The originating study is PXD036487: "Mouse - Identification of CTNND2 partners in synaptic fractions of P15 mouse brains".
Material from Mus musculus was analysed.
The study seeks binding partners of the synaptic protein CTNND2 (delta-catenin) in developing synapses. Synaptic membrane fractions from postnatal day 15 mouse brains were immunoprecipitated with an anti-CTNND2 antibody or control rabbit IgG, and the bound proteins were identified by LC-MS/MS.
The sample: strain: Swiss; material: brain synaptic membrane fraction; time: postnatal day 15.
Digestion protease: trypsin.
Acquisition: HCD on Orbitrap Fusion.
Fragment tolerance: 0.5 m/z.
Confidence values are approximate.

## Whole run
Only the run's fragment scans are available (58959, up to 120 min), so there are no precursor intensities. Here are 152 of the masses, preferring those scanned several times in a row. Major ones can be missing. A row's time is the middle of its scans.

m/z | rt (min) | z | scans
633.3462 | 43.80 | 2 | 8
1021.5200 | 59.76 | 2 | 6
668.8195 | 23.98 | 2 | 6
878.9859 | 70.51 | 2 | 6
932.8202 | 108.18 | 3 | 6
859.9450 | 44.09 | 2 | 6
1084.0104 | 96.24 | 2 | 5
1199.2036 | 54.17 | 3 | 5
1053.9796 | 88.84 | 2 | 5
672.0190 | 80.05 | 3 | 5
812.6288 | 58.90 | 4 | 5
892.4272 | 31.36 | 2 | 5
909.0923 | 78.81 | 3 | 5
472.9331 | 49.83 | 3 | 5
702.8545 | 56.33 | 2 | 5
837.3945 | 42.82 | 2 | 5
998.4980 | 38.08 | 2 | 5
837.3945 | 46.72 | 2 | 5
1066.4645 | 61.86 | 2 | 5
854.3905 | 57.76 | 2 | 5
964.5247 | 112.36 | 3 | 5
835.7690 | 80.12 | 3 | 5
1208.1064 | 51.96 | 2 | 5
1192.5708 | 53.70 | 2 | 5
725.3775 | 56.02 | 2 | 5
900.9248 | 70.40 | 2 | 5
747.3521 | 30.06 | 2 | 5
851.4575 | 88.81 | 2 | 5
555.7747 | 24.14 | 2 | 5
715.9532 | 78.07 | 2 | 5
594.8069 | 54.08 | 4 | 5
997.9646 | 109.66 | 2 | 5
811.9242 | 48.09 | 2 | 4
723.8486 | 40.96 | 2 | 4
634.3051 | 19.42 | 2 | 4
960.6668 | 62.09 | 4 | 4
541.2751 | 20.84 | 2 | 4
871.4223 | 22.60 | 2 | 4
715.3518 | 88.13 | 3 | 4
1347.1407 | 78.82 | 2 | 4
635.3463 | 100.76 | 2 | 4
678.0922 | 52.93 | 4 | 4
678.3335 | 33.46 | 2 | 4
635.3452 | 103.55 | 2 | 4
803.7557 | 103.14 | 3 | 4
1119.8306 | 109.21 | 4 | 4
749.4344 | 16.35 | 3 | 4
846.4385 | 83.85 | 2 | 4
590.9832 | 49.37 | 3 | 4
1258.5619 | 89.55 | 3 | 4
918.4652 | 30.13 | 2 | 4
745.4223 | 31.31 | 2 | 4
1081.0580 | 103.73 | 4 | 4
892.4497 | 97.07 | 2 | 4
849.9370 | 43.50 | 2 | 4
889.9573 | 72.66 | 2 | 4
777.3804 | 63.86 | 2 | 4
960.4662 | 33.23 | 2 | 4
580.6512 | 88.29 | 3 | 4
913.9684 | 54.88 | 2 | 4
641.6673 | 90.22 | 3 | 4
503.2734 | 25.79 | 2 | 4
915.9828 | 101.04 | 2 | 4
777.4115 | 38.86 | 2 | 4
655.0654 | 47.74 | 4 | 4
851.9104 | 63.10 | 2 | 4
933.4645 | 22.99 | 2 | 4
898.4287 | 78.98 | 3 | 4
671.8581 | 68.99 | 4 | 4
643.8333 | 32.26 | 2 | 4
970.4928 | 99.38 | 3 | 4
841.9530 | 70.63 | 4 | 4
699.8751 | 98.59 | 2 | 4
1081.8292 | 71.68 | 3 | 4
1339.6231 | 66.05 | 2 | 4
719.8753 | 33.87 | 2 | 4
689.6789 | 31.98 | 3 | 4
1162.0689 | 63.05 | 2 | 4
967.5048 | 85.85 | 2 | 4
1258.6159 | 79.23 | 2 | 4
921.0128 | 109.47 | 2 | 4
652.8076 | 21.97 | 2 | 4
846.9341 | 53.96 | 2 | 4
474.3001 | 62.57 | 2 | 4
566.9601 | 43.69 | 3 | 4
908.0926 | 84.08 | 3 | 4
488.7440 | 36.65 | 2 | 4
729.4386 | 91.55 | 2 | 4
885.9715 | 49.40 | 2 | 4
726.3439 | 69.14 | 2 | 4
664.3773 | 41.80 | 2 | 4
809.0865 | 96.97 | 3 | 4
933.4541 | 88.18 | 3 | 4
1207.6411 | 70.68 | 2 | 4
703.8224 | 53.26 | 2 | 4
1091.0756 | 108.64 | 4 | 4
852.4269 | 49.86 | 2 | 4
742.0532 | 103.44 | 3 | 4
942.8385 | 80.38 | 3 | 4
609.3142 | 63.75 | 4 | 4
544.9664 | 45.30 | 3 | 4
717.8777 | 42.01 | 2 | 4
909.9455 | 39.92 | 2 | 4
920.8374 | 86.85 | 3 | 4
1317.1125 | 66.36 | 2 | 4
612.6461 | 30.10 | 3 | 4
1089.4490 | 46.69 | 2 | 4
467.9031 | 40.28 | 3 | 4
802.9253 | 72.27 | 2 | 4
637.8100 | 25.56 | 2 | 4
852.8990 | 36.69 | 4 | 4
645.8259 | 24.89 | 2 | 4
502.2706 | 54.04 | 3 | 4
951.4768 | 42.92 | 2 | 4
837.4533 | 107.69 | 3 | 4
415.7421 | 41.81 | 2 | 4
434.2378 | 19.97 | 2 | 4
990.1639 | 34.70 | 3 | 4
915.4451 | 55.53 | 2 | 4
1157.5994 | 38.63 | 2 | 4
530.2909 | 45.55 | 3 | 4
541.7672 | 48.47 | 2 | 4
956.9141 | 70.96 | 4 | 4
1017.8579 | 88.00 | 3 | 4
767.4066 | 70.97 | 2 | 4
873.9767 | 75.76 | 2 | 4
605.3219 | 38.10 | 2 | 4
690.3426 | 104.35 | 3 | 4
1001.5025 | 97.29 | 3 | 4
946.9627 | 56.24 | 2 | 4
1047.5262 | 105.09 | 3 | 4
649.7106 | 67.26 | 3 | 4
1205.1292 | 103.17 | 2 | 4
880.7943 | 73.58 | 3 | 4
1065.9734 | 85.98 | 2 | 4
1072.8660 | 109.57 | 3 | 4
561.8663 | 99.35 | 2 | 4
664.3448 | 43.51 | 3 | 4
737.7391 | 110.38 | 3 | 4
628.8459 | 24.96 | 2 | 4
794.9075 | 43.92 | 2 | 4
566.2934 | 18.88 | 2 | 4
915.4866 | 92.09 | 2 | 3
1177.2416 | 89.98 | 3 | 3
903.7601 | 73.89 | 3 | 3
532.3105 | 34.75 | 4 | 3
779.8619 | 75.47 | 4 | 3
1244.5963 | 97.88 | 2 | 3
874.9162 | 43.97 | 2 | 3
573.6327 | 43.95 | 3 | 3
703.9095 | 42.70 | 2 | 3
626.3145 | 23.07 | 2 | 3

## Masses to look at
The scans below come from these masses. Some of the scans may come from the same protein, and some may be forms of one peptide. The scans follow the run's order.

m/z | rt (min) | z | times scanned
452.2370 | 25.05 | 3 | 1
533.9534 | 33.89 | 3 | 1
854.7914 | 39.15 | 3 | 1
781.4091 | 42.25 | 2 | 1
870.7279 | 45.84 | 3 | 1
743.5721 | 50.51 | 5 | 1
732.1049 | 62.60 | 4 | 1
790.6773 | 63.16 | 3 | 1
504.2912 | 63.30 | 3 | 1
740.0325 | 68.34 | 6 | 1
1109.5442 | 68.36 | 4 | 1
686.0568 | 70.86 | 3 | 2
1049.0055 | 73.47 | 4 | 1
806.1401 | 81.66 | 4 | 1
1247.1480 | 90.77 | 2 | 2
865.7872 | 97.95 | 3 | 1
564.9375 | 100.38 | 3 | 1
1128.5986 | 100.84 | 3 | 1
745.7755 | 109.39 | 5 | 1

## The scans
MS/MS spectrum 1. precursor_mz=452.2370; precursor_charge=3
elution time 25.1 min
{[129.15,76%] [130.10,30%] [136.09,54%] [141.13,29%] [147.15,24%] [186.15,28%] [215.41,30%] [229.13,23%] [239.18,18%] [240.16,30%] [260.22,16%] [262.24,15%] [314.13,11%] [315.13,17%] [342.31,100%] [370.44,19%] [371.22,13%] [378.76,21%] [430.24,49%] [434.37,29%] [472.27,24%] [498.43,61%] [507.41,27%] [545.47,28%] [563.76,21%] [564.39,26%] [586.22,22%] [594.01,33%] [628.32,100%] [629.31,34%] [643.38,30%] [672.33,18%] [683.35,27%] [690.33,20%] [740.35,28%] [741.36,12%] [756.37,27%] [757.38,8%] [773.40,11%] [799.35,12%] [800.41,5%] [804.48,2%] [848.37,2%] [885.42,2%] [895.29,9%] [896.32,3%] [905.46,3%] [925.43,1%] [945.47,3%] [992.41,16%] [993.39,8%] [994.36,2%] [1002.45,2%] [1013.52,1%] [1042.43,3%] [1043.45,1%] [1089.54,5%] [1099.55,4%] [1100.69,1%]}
Identified fragments:
229.13 b2+
262.24 y2+
314.13 a3+
315.13 y3-H2O+ or y6++
342.31 b3+
378.76 y7++
430.24 y4+
498.43 y9-H2O++
507.41 y9++
563.76 y10++
628.32 y6+ or y11++
756.37 y7+
757.38 y7+ M+1
925.43 b8+
1013.52 y9+
Suggested sequence: (ac)-GEIEQKPTPASR [confident, 99%]
Source protein: FERM, ARHGEF and pleckstrin domain-containing protein 1 (Farp1, F8VPU2)

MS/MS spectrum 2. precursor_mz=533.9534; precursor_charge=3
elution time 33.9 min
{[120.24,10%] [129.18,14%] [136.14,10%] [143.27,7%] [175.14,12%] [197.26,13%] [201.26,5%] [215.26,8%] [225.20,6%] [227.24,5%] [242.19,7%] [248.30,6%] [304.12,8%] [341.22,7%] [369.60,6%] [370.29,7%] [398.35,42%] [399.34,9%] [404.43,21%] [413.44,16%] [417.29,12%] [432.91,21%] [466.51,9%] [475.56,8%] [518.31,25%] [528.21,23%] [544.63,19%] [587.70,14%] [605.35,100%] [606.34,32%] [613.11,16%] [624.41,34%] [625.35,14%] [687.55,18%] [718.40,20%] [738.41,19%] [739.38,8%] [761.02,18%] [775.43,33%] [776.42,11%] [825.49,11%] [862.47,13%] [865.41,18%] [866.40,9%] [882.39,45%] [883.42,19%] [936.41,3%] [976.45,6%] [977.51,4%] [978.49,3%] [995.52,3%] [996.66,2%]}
Identified fragments:
129.18 a1+
175.14 y1+
242.19 a2+
248.30 b5++
304.12 y2+
369.60 b7++
398.35 b4+
399.34 b4+ M+1
404.43 b8-H2O++
413.44 b8++
417.29 y3+
432.91 b9-H2O++
518.31 y4+
528.21 parent-H2O+++
605.35 y5+
606.34 y5+ M+1
624.41 b6+
625.35 b6+ M+1
718.40 y6+
738.41 b7+
739.38 b7+ M+1
775.43 y7+
776.42 y7+ M+1
825.49 b8+
862.47 y8+
865.41 b9-NH3+
866.40 b9-NH3+ M+1
882.39 b9+
883.42 b9+ M+1
976.45 y9+
995.52 b10+
Suggested sequence: RLGAPENSGISTLER [confident, 99%]
Source protein: FERM, ARHGEF and pleckstrin domain-containing protein 1 (Farp1, F8VPU2)

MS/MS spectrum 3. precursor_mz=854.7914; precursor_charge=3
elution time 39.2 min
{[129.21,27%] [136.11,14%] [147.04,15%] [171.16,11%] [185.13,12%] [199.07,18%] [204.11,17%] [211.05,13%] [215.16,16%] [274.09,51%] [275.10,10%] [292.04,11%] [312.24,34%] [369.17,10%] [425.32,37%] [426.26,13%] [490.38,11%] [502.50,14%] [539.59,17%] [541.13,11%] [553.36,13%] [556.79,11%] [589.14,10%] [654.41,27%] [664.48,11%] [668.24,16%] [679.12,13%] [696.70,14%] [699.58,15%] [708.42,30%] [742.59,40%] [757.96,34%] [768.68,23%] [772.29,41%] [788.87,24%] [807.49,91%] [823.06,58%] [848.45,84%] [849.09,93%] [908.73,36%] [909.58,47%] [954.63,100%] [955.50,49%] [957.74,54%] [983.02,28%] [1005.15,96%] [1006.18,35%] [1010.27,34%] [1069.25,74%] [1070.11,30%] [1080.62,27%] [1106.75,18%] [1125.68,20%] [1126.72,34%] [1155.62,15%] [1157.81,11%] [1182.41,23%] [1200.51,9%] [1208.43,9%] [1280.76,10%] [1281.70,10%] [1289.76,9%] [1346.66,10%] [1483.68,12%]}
Identified fragments:
147.04 y1+
171.16 a2+
199.07 b2+
312.24 b3+
425.32 b4+
426.26 b4+ M+1
490.38 b9++
553.36 b5+
654.41 b6+
742.59 y14++
848.45 parent-H2O+++
954.63 y18++
1005.15 y19++
1069.25 y20++
1125.68 y21++
1157.81 b11-H2O+
1182.41 y22++
1200.51 y11+
1208.43 b23++
1483.68 y14+
Suggested sequence: TPIIKTPEVVPSVAAEESHRGSEK selected as M+1 [probable, 90%]
Source protein: Ankyrin-2 (Ank2, Q8C8R3)

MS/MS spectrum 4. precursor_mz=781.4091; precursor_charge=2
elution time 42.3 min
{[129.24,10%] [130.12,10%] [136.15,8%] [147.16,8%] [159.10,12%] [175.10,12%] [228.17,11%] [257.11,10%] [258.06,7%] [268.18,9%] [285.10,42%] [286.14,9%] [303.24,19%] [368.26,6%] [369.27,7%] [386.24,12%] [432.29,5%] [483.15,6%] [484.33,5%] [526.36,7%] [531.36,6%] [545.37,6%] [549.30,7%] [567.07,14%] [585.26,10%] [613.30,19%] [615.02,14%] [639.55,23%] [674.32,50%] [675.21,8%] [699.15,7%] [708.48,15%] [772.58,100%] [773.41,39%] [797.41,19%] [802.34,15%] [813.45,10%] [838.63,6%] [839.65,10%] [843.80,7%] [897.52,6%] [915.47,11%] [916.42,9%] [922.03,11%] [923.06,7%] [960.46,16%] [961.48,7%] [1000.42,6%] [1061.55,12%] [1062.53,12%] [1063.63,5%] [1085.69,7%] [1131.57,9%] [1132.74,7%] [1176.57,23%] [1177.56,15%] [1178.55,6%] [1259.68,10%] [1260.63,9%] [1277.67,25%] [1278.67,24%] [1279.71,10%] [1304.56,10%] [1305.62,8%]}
Identified fragments:
175.10 y1+
257.11 a2+
285.10 b2+
303.24 y2+
368.26 b3-H2O+
386.24 b3+
432.29 y3+
483.15 b4-NH3+
545.37 y4+
639.55 y10++
674.32 y5+
675.21 y5+ M+1
772.58 parent-H2O++
802.34 y6+
897.52 y7-H2O+
915.47 y7+
1000.42 b8-NH3+
1062.53 y8+
1063.63 y8+ M+1
1176.57 y9+
1177.56 y9+ M+1
1259.68 b10+ or y10-H2O+
1277.67 y10+
1278.67 y10+ M+1
Suggested sequence: FHTNFLKEIEQR [confident, 99%]
Source protein: FERM, ARHGEF and pleckstrin domain-containing protein 1 (Farp1, F8VPU2)

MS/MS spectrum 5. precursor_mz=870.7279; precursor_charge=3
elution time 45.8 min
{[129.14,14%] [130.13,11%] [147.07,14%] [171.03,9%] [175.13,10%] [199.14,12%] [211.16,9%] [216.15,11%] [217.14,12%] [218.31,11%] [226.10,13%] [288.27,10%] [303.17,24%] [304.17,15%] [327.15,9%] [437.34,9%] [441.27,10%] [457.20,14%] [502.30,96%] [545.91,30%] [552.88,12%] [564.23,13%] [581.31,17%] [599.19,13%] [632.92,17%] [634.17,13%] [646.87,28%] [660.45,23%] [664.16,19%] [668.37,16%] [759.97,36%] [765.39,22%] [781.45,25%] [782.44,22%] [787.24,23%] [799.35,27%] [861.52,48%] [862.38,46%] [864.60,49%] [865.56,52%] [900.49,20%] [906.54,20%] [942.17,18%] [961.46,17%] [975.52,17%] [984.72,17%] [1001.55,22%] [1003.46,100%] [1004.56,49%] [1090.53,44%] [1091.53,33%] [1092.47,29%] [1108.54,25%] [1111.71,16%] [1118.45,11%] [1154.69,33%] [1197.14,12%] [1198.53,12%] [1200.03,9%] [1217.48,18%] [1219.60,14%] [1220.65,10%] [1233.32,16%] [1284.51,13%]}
Identified fragments:
129.14 y1-H2O+
147.07 y1+
199.14 b2-NH3+
216.15 b2+
441.27 b4+
502.30 y10++
545.91 y11++
581.31 b6-H2O+
599.19 b6+
668.37 b7-H2O+
781.45 b8-H2O+
799.35 b8+
900.49 b9+
906.54 y9+ or y18++
1003.46 y10+
1004.56 y10+ M+1
1090.53 y11+
1091.53 y11+ M+1
1197.14 b24++
1198.53 y24++
1219.60 y12+
1220.65 y12+ M+1
Suggested sequence: QSPQSASLTFGEGTESPGGQSCQQAK [confident, 98%]
Source protein: FERM, ARHGEF and pleckstrin domain-containing protein 1 (Farp1, F8VPU2)

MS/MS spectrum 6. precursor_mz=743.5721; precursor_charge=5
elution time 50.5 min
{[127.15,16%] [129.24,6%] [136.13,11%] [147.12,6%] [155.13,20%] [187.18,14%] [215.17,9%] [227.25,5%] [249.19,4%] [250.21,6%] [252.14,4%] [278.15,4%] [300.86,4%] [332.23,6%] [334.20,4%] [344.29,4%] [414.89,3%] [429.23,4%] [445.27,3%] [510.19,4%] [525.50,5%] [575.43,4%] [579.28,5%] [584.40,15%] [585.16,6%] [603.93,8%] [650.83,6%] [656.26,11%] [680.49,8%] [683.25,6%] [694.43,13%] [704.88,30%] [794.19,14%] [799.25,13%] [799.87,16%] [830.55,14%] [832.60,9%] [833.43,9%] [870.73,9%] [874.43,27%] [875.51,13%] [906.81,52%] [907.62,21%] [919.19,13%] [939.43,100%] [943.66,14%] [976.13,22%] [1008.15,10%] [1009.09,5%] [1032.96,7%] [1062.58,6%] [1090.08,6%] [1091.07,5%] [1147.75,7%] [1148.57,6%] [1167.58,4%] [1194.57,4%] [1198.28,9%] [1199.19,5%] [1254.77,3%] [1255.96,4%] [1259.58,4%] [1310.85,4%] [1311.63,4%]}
Identified fragments:
136.13 imm Y
147.12 y1+
187.18 y3++
603.93 b11++
794.19 y14++
799.25 y21+++
830.55 b8+
919.19 y16++
939.43 b17++
976.13 y17++
1090.08 y19++
1198.28 y21++ or b22-H2O++
1254.77 y22++
Suggested sequence: VEKDSTGLVNYLTDDLNSYTSPHEKKPHTAPEK [probable, 90%]
Source protein: Ankyrin-2 (Ank2, Q8C8R3)

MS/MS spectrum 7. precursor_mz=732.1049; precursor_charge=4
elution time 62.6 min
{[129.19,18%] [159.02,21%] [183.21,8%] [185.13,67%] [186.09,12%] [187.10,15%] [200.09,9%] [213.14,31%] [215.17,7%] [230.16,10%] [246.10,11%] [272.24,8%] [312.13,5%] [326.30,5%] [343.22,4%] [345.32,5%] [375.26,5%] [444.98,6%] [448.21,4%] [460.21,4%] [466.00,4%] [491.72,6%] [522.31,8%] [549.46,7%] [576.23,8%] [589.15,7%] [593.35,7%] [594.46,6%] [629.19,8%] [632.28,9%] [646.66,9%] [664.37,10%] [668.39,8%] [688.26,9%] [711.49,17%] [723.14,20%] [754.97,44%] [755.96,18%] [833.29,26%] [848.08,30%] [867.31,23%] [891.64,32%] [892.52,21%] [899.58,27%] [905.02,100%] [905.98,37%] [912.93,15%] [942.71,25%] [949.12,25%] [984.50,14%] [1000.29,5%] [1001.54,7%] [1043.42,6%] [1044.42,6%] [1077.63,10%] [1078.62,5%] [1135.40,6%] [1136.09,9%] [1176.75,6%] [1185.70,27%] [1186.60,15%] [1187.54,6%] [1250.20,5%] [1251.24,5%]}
Identified fragments:
159.02 imm W
185.13 a2+
213.14 b2+
246.10 y2+
326.30 b3+
375.26 y3+
522.31 y4+
576.23 y5-NH3+
593.35 y5+
664.37 y6+
711.49 y12++
754.97 y13++
848.08 y14++
867.31 y23+++
891.64 y15++
905.02 y24+++
942.71 b17-H2O++ or y25+++
949.12 y16++
984.50 y17++
1077.63 y19++
1185.70 y21++
Suggested sequence: VIITKTDADADSWSEIREDDAAFEAR selected as M+1 [confident, 99%]
Source protein: Ankyrin-2 (Ank2, Q8C8R3)

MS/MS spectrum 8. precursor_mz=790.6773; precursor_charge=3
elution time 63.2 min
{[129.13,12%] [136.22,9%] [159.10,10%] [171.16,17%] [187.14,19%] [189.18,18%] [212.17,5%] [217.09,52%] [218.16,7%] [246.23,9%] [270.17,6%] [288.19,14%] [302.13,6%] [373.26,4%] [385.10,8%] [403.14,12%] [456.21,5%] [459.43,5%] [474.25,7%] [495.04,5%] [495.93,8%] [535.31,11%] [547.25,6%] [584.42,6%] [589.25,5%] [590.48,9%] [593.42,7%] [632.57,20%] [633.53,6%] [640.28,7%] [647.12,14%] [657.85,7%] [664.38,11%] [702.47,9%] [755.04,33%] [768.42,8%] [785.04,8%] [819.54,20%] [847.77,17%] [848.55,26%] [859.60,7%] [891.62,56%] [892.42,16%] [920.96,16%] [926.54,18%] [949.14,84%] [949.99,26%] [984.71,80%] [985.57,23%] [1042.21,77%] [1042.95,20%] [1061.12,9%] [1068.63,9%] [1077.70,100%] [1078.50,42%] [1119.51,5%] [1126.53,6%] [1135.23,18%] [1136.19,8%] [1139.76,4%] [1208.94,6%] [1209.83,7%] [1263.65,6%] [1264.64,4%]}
Identified fragments:
159.10 imm W
189.18 a2+
217.09 b2+
246.23 y2+
270.17 b3-H2O+
288.19 b3+
385.10 b4-H2O+
403.14 b4+
456.21 b5-H2O+
474.25 b5+
589.25 b6+
590.48 y10++
593.42 y5+
647.12 y11++
664.38 y6+
702.47 y12-H2O++
755.04 y13++
785.04 parent-H2O+++
847.77 y14++
891.62 y15++
949.14 y16++
984.71 y17++
1042.21 y18++
1068.63 y19-H2O++
1077.70 y19++
1135.23 y20++
Suggested sequence: TDADADSWSEIREDDAAFEAR [confident, 99%]
Source protein: Ankyrin-2 (Ank2, Q8C8R3)

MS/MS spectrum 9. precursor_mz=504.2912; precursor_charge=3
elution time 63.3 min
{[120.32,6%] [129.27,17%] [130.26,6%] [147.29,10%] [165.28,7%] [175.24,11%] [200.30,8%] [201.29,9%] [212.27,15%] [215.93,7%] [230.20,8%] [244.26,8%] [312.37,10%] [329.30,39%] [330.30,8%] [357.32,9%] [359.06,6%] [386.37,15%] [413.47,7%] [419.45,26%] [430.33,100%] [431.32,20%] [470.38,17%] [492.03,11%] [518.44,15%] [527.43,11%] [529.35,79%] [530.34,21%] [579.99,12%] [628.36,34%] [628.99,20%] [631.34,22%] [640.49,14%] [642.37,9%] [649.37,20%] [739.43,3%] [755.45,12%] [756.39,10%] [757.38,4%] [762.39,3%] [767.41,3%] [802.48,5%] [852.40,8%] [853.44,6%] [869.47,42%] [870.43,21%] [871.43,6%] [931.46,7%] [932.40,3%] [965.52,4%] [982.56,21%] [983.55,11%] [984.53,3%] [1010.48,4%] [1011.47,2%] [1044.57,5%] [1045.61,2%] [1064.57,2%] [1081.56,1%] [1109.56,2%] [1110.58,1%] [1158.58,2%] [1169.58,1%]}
Identified fragments:
165.28 y3++
175.24 y1+
215.93 y4++
244.26 b2+
329.30 y3+
357.32 b3+
430.33 y4+
431.32 y4+ M+1
470.38 b4+
492.03 b9++
527.43 b5+
529.35 y5+
530.34 y5+ M+1
631.34 b12-H2O++
640.49 b6+
642.37 y6+
739.43 y7-NH3+
755.45 b7+
869.47 b8+
870.43 b8+ M+1
965.52 b9-NH3+
982.56 b9+
983.55 b9+ M+1
Suggested sequence: KDLIGIDNLVTPGR [confident, 99%]
Source protein: FERM, ARHGEF and pleckstrin domain-containing protein 1 (Farp1, F8VPU2)

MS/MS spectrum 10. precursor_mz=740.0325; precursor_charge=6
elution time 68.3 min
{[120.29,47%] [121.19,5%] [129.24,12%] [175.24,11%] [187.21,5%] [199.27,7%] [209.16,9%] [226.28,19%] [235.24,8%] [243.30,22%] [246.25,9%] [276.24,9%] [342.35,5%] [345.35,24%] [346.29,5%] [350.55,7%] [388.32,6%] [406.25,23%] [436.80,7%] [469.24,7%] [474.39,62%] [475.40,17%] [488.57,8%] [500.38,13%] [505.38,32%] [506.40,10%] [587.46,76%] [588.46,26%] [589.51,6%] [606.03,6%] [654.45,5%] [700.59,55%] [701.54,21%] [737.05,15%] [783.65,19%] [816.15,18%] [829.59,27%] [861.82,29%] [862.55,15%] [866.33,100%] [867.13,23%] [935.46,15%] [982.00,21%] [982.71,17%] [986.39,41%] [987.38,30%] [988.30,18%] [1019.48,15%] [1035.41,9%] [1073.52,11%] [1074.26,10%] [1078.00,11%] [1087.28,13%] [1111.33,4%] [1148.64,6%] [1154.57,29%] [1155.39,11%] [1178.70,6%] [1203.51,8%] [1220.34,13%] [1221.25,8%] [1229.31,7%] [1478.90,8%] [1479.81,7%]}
Identified fragments:
120.29 imm F
175.24 y1+
226.28 b2-NH3+
243.30 b2+
246.25 y2+
345.35 y3+
388.32 b3-H2O+
406.25 b3+
474.39 y4+
475.40 y4+ M+1
488.57 y8++
505.38 b4+
506.40 b4+ M+1
587.46 y5+
588.46 y5+ M+1
700.59 y6+
1087.28 b28+++
1111.33 y20++
1154.57 b30+++
1203.51 b31+++
1220.34 b20++
Suggested sequence: NKYVPQQDALEDRIMEFHHSHVGQTPAESDFQLLEVAR [probable, 90%]
Source protein: FERM, ARHGEF and pleckstrin domain-containing protein 1 (Farp1, F8VPU2)

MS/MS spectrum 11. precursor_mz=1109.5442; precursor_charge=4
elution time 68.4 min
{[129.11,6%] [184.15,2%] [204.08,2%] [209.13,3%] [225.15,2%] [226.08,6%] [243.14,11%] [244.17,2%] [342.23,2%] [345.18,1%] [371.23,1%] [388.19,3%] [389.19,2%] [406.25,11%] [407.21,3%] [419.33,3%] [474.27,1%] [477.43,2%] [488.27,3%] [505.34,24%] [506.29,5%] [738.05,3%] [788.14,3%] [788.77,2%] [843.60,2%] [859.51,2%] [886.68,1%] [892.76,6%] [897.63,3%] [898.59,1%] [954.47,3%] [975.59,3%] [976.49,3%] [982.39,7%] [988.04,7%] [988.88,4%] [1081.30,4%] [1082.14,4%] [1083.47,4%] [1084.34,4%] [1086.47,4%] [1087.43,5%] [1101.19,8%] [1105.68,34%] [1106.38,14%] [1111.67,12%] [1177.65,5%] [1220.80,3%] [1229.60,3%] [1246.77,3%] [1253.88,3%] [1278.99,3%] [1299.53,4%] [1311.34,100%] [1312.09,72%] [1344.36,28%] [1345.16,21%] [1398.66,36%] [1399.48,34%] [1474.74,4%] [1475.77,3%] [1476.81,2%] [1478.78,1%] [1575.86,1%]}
Same neutral mass as scan 10, at another charge and at about the same time. Recurring here: that scan's b2+, b3+, b4+ and y4+.
Identified fragments:
225.15 b2-H2O+
226.08 b2-NH3+
243.14 b2+
388.19 b3-H2O+
406.25 b3+
407.21 b3+ M+1
474.27 y4+
505.34 b4+
506.29 b4+ M+1
738.05 y13++
975.59 y8+
1177.65 y10+
1311.34 y34+++
1344.36 y35+++
1398.66 y36+++
1474.74 y13+
1475.77 y13+ M+1
1575.86 y14+
Suggested sequence: NKYVPQQDALEDRIMEFHHSHVGQTPAESDFQLLEVAR [probable, 90%]
Source protein: FERM, ARHGEF and pleckstrin domain-containing protein 1 (Farp1, F8VPU2)

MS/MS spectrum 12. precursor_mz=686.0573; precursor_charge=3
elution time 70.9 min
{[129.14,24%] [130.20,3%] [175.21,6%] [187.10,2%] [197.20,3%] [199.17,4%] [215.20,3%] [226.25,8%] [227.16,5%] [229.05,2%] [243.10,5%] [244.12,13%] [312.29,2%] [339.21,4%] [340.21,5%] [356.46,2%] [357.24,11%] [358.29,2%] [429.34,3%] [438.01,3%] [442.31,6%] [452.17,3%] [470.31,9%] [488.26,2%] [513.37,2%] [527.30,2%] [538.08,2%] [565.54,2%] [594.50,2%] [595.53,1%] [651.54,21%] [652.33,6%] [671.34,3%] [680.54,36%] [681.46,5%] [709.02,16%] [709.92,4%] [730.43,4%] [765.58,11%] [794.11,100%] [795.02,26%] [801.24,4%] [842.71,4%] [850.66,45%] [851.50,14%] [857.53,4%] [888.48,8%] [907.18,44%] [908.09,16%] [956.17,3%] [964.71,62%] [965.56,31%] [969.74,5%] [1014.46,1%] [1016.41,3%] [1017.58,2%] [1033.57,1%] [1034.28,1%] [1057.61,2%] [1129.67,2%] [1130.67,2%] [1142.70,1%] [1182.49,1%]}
Relative to scan 9, this peptide measures about 545.30 Da heavier. Recurring here: scan 9's b2+, b3+, b4+, b5+ and y1+. Shifted by that mass, divided by the ion's charge: scan 9's y3++ to 438.01 (y7++ here), y4++ to 488.26 (y8++ here).
Identified fragments:
175.21 y1+
244.12 b2+
339.21 b3-H2O+
340.21 b3-NH3+
357.24 b3+
358.29 b3+ M+1
438.01 y7++
470.31 b4+
488.26 y8++
527.30 b5+
594.50 y10++
651.54 y11++
709.02 y12++
765.58 y13++
794.11 y14++
850.66 y15++
857.53 y7-NH3+
907.18 y16++
964.71 y17++
1057.61 y9-NH3+
Suggested sequence: KDLIGIDNLVTPGREFIR [confident, 99%]
Source protein: FERM, ARHGEF and pleckstrin domain-containing protein 1 (Farp1, F8VPU2)

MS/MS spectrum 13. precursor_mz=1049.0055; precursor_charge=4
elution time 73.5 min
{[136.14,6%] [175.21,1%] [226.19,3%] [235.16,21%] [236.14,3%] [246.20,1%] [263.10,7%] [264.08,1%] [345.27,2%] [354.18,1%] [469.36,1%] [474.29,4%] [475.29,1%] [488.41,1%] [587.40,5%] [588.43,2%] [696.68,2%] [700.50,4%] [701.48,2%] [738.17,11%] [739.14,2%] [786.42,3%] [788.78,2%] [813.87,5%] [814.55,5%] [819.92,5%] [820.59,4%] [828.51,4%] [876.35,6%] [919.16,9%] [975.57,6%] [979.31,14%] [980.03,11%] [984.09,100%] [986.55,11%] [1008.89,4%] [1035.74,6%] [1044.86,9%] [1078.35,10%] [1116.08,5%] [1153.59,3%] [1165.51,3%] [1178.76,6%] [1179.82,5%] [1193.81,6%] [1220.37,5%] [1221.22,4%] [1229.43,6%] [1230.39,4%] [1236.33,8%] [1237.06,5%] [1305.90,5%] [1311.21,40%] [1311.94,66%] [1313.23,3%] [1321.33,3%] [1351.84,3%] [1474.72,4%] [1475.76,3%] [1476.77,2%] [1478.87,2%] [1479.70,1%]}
Compared with scan 11, the neutral mass is about 242.15 Da lighter. Recurring here: scan 11's y4+, y8+, y13+, y13++ and y34+++. Moved by the same mass: scan 11's b4+ to 263.10 (b2+ here).
Identified fragments:
235.16 a2+
246.20 y2+
263.10 b2+
345.27 y3+
474.29 y4+
475.29 y4+ M+1
587.40 y5+
588.43 y5+ M+1
700.50 y6+
701.48 y6+ M+1
738.17 y13++
828.51 y7+
975.57 y8+
1311.21 y34+++
1474.72 y13+
1475.76 y13+ M+1
Suggested sequence: YVPQQDALEDRIMEFHHSHVGQTPAESDFQLLEVAR [probable, 90%]
Source protein: FERM, ARHGEF and pleckstrin domain-containing protein 1 (Farp1, F8VPU2)

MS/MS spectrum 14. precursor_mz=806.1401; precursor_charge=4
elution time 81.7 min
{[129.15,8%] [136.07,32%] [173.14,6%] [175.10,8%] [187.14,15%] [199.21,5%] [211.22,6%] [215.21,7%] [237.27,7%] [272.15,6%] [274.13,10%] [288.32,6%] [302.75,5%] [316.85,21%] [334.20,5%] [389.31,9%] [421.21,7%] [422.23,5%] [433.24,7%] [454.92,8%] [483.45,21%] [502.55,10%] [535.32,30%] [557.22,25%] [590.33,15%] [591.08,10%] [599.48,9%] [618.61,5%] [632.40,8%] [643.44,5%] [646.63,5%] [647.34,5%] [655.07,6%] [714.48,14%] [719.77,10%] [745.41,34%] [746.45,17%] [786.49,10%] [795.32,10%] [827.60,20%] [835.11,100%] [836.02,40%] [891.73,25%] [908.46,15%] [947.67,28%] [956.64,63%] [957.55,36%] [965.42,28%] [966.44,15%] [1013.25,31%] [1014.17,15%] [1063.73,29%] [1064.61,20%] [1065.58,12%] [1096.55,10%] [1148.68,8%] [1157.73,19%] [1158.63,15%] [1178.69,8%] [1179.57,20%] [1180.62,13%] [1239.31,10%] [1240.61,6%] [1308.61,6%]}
Identified fragments:
136.07 imm Y
175.10 y1+
237.27 b2+
288.32 y2+
316.85 b6++
389.31 y3+
454.92 b8++
483.45 b9++
502.55 y4+
535.32 b5+
557.22 b10++
632.40 b6+
655.07 b12++
745.41 b7+
746.45 b7+ M+1
827.60 b15++
908.46 b8+
956.64 b17++
965.42 b9+
966.44 b9+ M+1
1148.68 y20-H2O++
1157.73 y20++
1178.69 b11-NH3+
1239.31 y21++
1240.61 b22++
1308.61 b12+
Suggested sequence: VHGQLPLYGM(ox)T(-h2o)IEESEEEWGVPHCLTLR [possible, 45%]; else VHGQLPLYGMT(-h2o)IEESEEEW(ox)GVPHCLTLR [unlikely, 20%]; else VHGQLPLYGMT(-h2o)IEESEEEWGVP(ox)HCLTLR [unlikely, 15%]; else VHGQLPLYGMT(-h2o)IEESEEEWGVPH(ox)CLTLR [unlikely, 5%]
Source protein: FERM, ARHGEF and pleckstrin domain-containing protein 1 (Farp1, F8VPU2)

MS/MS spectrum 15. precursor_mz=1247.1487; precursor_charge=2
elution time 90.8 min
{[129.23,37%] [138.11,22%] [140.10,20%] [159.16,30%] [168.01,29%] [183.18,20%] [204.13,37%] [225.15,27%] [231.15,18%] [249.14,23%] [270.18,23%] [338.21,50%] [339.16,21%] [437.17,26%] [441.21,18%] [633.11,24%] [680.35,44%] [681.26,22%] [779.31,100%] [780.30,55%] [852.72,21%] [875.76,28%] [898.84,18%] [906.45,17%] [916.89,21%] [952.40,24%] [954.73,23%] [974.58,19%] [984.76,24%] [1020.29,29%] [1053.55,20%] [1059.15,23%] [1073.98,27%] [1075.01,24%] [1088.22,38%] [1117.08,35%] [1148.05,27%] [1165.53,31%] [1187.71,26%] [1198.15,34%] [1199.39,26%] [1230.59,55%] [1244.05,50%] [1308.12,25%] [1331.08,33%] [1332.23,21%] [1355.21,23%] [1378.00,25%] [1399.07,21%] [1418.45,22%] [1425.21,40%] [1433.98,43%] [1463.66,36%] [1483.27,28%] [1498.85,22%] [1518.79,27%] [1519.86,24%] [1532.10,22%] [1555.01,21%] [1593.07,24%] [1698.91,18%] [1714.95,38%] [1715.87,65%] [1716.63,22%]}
Identified fragments:
225.15 b2+
338.21 b3+
437.17 b4+
680.35 b6+
681.26 b6+ M+1
779.31 b7+
780.30 b7+ M+1
1230.59 y11-NH3+
1518.79 y14+
1519.86 y14+ M+1
1714.95 y16+
Suggested sequence: SHLVNEVPVLASPDLLSEVSEMK [probable, 90%]
Source protein: Ankyrin-2 (Ank2, Q8C8R3)

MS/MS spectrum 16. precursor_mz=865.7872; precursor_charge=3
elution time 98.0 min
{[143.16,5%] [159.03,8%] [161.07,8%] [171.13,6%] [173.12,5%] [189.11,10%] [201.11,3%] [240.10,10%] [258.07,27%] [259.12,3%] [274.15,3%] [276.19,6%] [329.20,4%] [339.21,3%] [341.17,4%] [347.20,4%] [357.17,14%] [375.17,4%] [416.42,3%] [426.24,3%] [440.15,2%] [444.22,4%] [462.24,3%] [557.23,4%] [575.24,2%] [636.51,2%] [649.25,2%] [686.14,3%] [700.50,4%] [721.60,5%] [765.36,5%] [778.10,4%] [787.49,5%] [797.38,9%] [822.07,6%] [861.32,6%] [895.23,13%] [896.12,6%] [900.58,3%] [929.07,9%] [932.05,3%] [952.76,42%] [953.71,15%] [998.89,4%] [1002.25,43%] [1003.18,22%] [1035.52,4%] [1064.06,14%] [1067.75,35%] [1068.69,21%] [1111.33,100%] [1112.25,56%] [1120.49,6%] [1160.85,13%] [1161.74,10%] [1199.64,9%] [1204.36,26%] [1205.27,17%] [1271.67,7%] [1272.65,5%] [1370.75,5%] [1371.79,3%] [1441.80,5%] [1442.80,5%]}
Identified fragments:
161.07 a2+
171.13 b2-H2O+
189.11 b2+
258.07 b3-H2O+
276.19 b3+
357.17 b4-H2O+
375.17 b4+
416.42 y3+
444.22 b5-H2O+
462.24 b5+
575.24 b6-H2O+
636.51 y11++
686.14 y12++
700.50 y6+
721.60 y13++
778.10 y14++
787.49 y7+
895.23 y16++
900.58 y8+
952.76 y17++
1002.25 y18++
1067.75 y19++
1111.33 y20++
1160.85 y21++
1204.36 y22++
1271.67 y11+
1272.65 y11+ M+1
1370.75 y12+
1371.79 y12+ M+1
1441.80 y13+
1442.80 y13+ M+1
Suggested sequence: STSVSMVDFSIAVENQLSGNLLRK [confident, 99%]
Source protein: FERM, ARHGEF and pleckstrin domain-containing protein 1 (Farp1, F8VPU2)

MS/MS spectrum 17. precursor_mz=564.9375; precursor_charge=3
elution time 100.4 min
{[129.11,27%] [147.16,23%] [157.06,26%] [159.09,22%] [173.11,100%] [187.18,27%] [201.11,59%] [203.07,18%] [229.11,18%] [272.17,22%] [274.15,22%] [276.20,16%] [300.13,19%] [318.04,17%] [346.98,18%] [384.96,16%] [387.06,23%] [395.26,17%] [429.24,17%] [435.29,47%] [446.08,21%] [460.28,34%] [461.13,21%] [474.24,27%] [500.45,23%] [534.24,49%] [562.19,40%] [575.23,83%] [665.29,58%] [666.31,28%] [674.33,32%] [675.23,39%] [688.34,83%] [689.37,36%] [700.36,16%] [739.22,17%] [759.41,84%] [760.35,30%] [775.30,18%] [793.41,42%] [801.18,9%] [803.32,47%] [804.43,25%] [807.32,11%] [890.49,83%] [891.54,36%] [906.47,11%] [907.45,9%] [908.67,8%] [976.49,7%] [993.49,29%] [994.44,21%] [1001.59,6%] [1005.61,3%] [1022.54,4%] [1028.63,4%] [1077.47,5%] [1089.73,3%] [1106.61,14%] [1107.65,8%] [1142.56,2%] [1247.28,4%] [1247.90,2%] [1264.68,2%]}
Identified fragments:
129.11 y1-H2O+
147.16 y1+
159.09 imm W
276.20 y2+
300.13 b2-H2O+
318.04 b2+
446.08 y8++
460.28 y4+
562.19 b4+
575.23 y5+
675.23 b5+
688.34 y6+
689.37 y6+ M+1
700.36 b12-H2O++
759.41 y7+
760.35 y7+ M+1
775.30 a6+
803.32 b6+
804.43 b6+ M+1
890.49 y8+
891.54 y8+ M+1
1001.59 y9-NH3+
Suggested sequence: WMEDIQMAIDLAEK [confident, 99%]
Source protein: FERM, ARHGEF and pleckstrin domain-containing protein 1 (Farp1, F8VPU2)

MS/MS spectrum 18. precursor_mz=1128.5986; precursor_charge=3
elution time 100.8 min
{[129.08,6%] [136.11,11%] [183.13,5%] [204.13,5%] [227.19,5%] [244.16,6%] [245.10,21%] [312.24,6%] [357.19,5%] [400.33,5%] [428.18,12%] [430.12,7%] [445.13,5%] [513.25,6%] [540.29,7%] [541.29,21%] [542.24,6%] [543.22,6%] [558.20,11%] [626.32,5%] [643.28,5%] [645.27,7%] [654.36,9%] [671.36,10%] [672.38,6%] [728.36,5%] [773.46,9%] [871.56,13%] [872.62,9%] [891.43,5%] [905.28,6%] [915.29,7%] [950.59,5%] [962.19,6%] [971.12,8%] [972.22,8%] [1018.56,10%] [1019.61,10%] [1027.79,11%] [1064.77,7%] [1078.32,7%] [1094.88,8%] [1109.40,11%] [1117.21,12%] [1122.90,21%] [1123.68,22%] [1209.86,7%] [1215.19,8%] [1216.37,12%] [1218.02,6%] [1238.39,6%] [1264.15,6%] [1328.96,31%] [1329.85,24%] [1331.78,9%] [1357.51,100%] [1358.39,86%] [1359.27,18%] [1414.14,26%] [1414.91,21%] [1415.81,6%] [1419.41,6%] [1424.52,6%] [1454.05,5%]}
Identified fragments:
244.16 b2+
428.18 b4-NH3+
445.13 b4+
540.29 b5-H2O+
541.29 b5-NH3+
542.24 b5-NH3+ M+1
558.20 b5+
645.27 y6+
654.36 b6-NH3+
671.36 b6+
728.36 b7+
871.56 y8+
872.62 y8+ M+1
915.29 y17++
1018.56 y9+
1109.40 y21++
1122.90 parent-H2O+++
1328.96 y26++
1357.51 y27++
1414.14 y28++
Suggested sequence: QDSNLIGPEGGVLSSTVVSQVQAVFPEGALTKR [probable, 90%]
Source protein: Ankyrin-2 (Ank2, Q8C8R3)

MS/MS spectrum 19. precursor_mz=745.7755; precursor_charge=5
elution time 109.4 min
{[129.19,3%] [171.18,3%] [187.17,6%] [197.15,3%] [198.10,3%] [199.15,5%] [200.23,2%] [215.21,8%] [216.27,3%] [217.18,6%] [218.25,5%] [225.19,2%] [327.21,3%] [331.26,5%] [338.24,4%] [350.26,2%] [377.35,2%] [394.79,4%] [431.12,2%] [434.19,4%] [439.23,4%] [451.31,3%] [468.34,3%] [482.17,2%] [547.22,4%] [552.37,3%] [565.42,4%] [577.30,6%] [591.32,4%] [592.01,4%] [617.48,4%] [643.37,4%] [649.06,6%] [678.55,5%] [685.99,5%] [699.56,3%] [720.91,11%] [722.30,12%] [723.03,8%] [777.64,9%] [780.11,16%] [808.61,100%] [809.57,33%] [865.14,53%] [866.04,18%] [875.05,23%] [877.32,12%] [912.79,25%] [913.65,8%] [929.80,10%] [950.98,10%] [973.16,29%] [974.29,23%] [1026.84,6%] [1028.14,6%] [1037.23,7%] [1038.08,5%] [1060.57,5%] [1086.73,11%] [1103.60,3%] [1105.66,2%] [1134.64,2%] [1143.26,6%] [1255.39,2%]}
Identified fragments:
129.19 y1-H2O+
187.17 a2+
197.15 b2-H2O+
215.21 b2+
331.26 y3+
377.35 y6++
451.31 y4-NH3+
468.34 y4+
547.22 b5+
591.32 y10++
720.91 b14++
722.30 y12++
777.64 b15++
780.11 y13++
865.14 y15++
875.05 y23+++
877.32 b9+
912.79 y24+++
929.80 y16++
973.16 y17++
1037.23 y18++
1086.73 y19++ or b30+++
1103.60 b11+
1143.26 y20++
1255.39 y22++
Suggested sequence: LTCNDTSAALLISHIVQSEIGDFDEALDREHLAK [confident, 99%]
Source protein: FERM, ARHGEF and pleckstrin domain-containing protein 1 (Farp1, F8VPU2)

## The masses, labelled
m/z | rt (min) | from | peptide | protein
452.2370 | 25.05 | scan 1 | (ac)-GEIEQKPTPASR | Farp1
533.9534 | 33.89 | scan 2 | RLGAPENSGISTLER | Farp1
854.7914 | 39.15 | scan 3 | TPIIKTPEVVPSVAAEESHRGSEK selected as M+1 | Ank2
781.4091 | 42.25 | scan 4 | FHTNFLKEIEQR | Farp1
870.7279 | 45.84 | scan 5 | QSPQSASLTFGEGTESPGGQSCQQAK | Farp1
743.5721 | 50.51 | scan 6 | VEKDSTGLVNYLTDDLNSYTSPHEKKPHTAPEK | Ank2
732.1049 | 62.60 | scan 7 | VIITKTDADADSWSEIREDDAAFEAR selected as M+1 | Ank2
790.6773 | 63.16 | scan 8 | TDADADSWSEIREDDAAFEAR | Ank2
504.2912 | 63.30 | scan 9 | KDLIGIDNLVTPGR | Farp1
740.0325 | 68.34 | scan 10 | NKYVPQQDALEDRIMEFHHSHVGQTPAESDFQLLEVAR | Farp1
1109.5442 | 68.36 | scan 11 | NKYVPQQDALEDRIMEFHHSHVGQTPAESDFQLLEVAR | Farp1
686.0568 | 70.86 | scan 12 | KDLIGIDNLVTPGREFIR | Farp1
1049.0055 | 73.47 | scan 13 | YVPQQDALEDRIMEFHHSHVGQTPAESDFQLLEVAR | Farp1
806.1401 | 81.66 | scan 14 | VHGQLPLYGM(ox)T(-h2o)IEESEEEWGVPHCLTLR (site uncertain) | Farp1
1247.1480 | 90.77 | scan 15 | SHLVNEVPVLASPDLLSEVSEMK | Ank2
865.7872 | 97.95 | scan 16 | STSVSMVDFSIAVENQLSGNLLRK | Farp1
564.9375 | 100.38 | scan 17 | WMEDIQMAIDLAEK | Farp1
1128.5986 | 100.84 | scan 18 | QDSNLIGPEGGVLSSTVVSQVQAVFPEGALTKR | Ank2
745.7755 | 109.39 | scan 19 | LTCNDTSAALLISHIVQSEIGDFDEALDREHLAK | Farp1

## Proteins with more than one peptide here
- Scans 1, 2, 4, 5, 9, 10, 11, 12, 13, 14, 16, 17 and 19: 12 peptides of FERM, ARHGEF and pleckstrin domain-containing protein 1 (Farp1, F8VPU2). These scans cover residues 2-27, 149-220, 388-413, 596-607, 748-765, 804-831, 850-863 and 922-945 of its 1048 residues.
- Scans 3, 6, 7, 8, 15 and 18: 6 peptides of Ankyrin-2 (Ank2, Q8C8R3). These scans cover residues 1126-1158, 1456-1478, 1595-1627, 2054-2077 and 2990-3015 of its 3898 residues.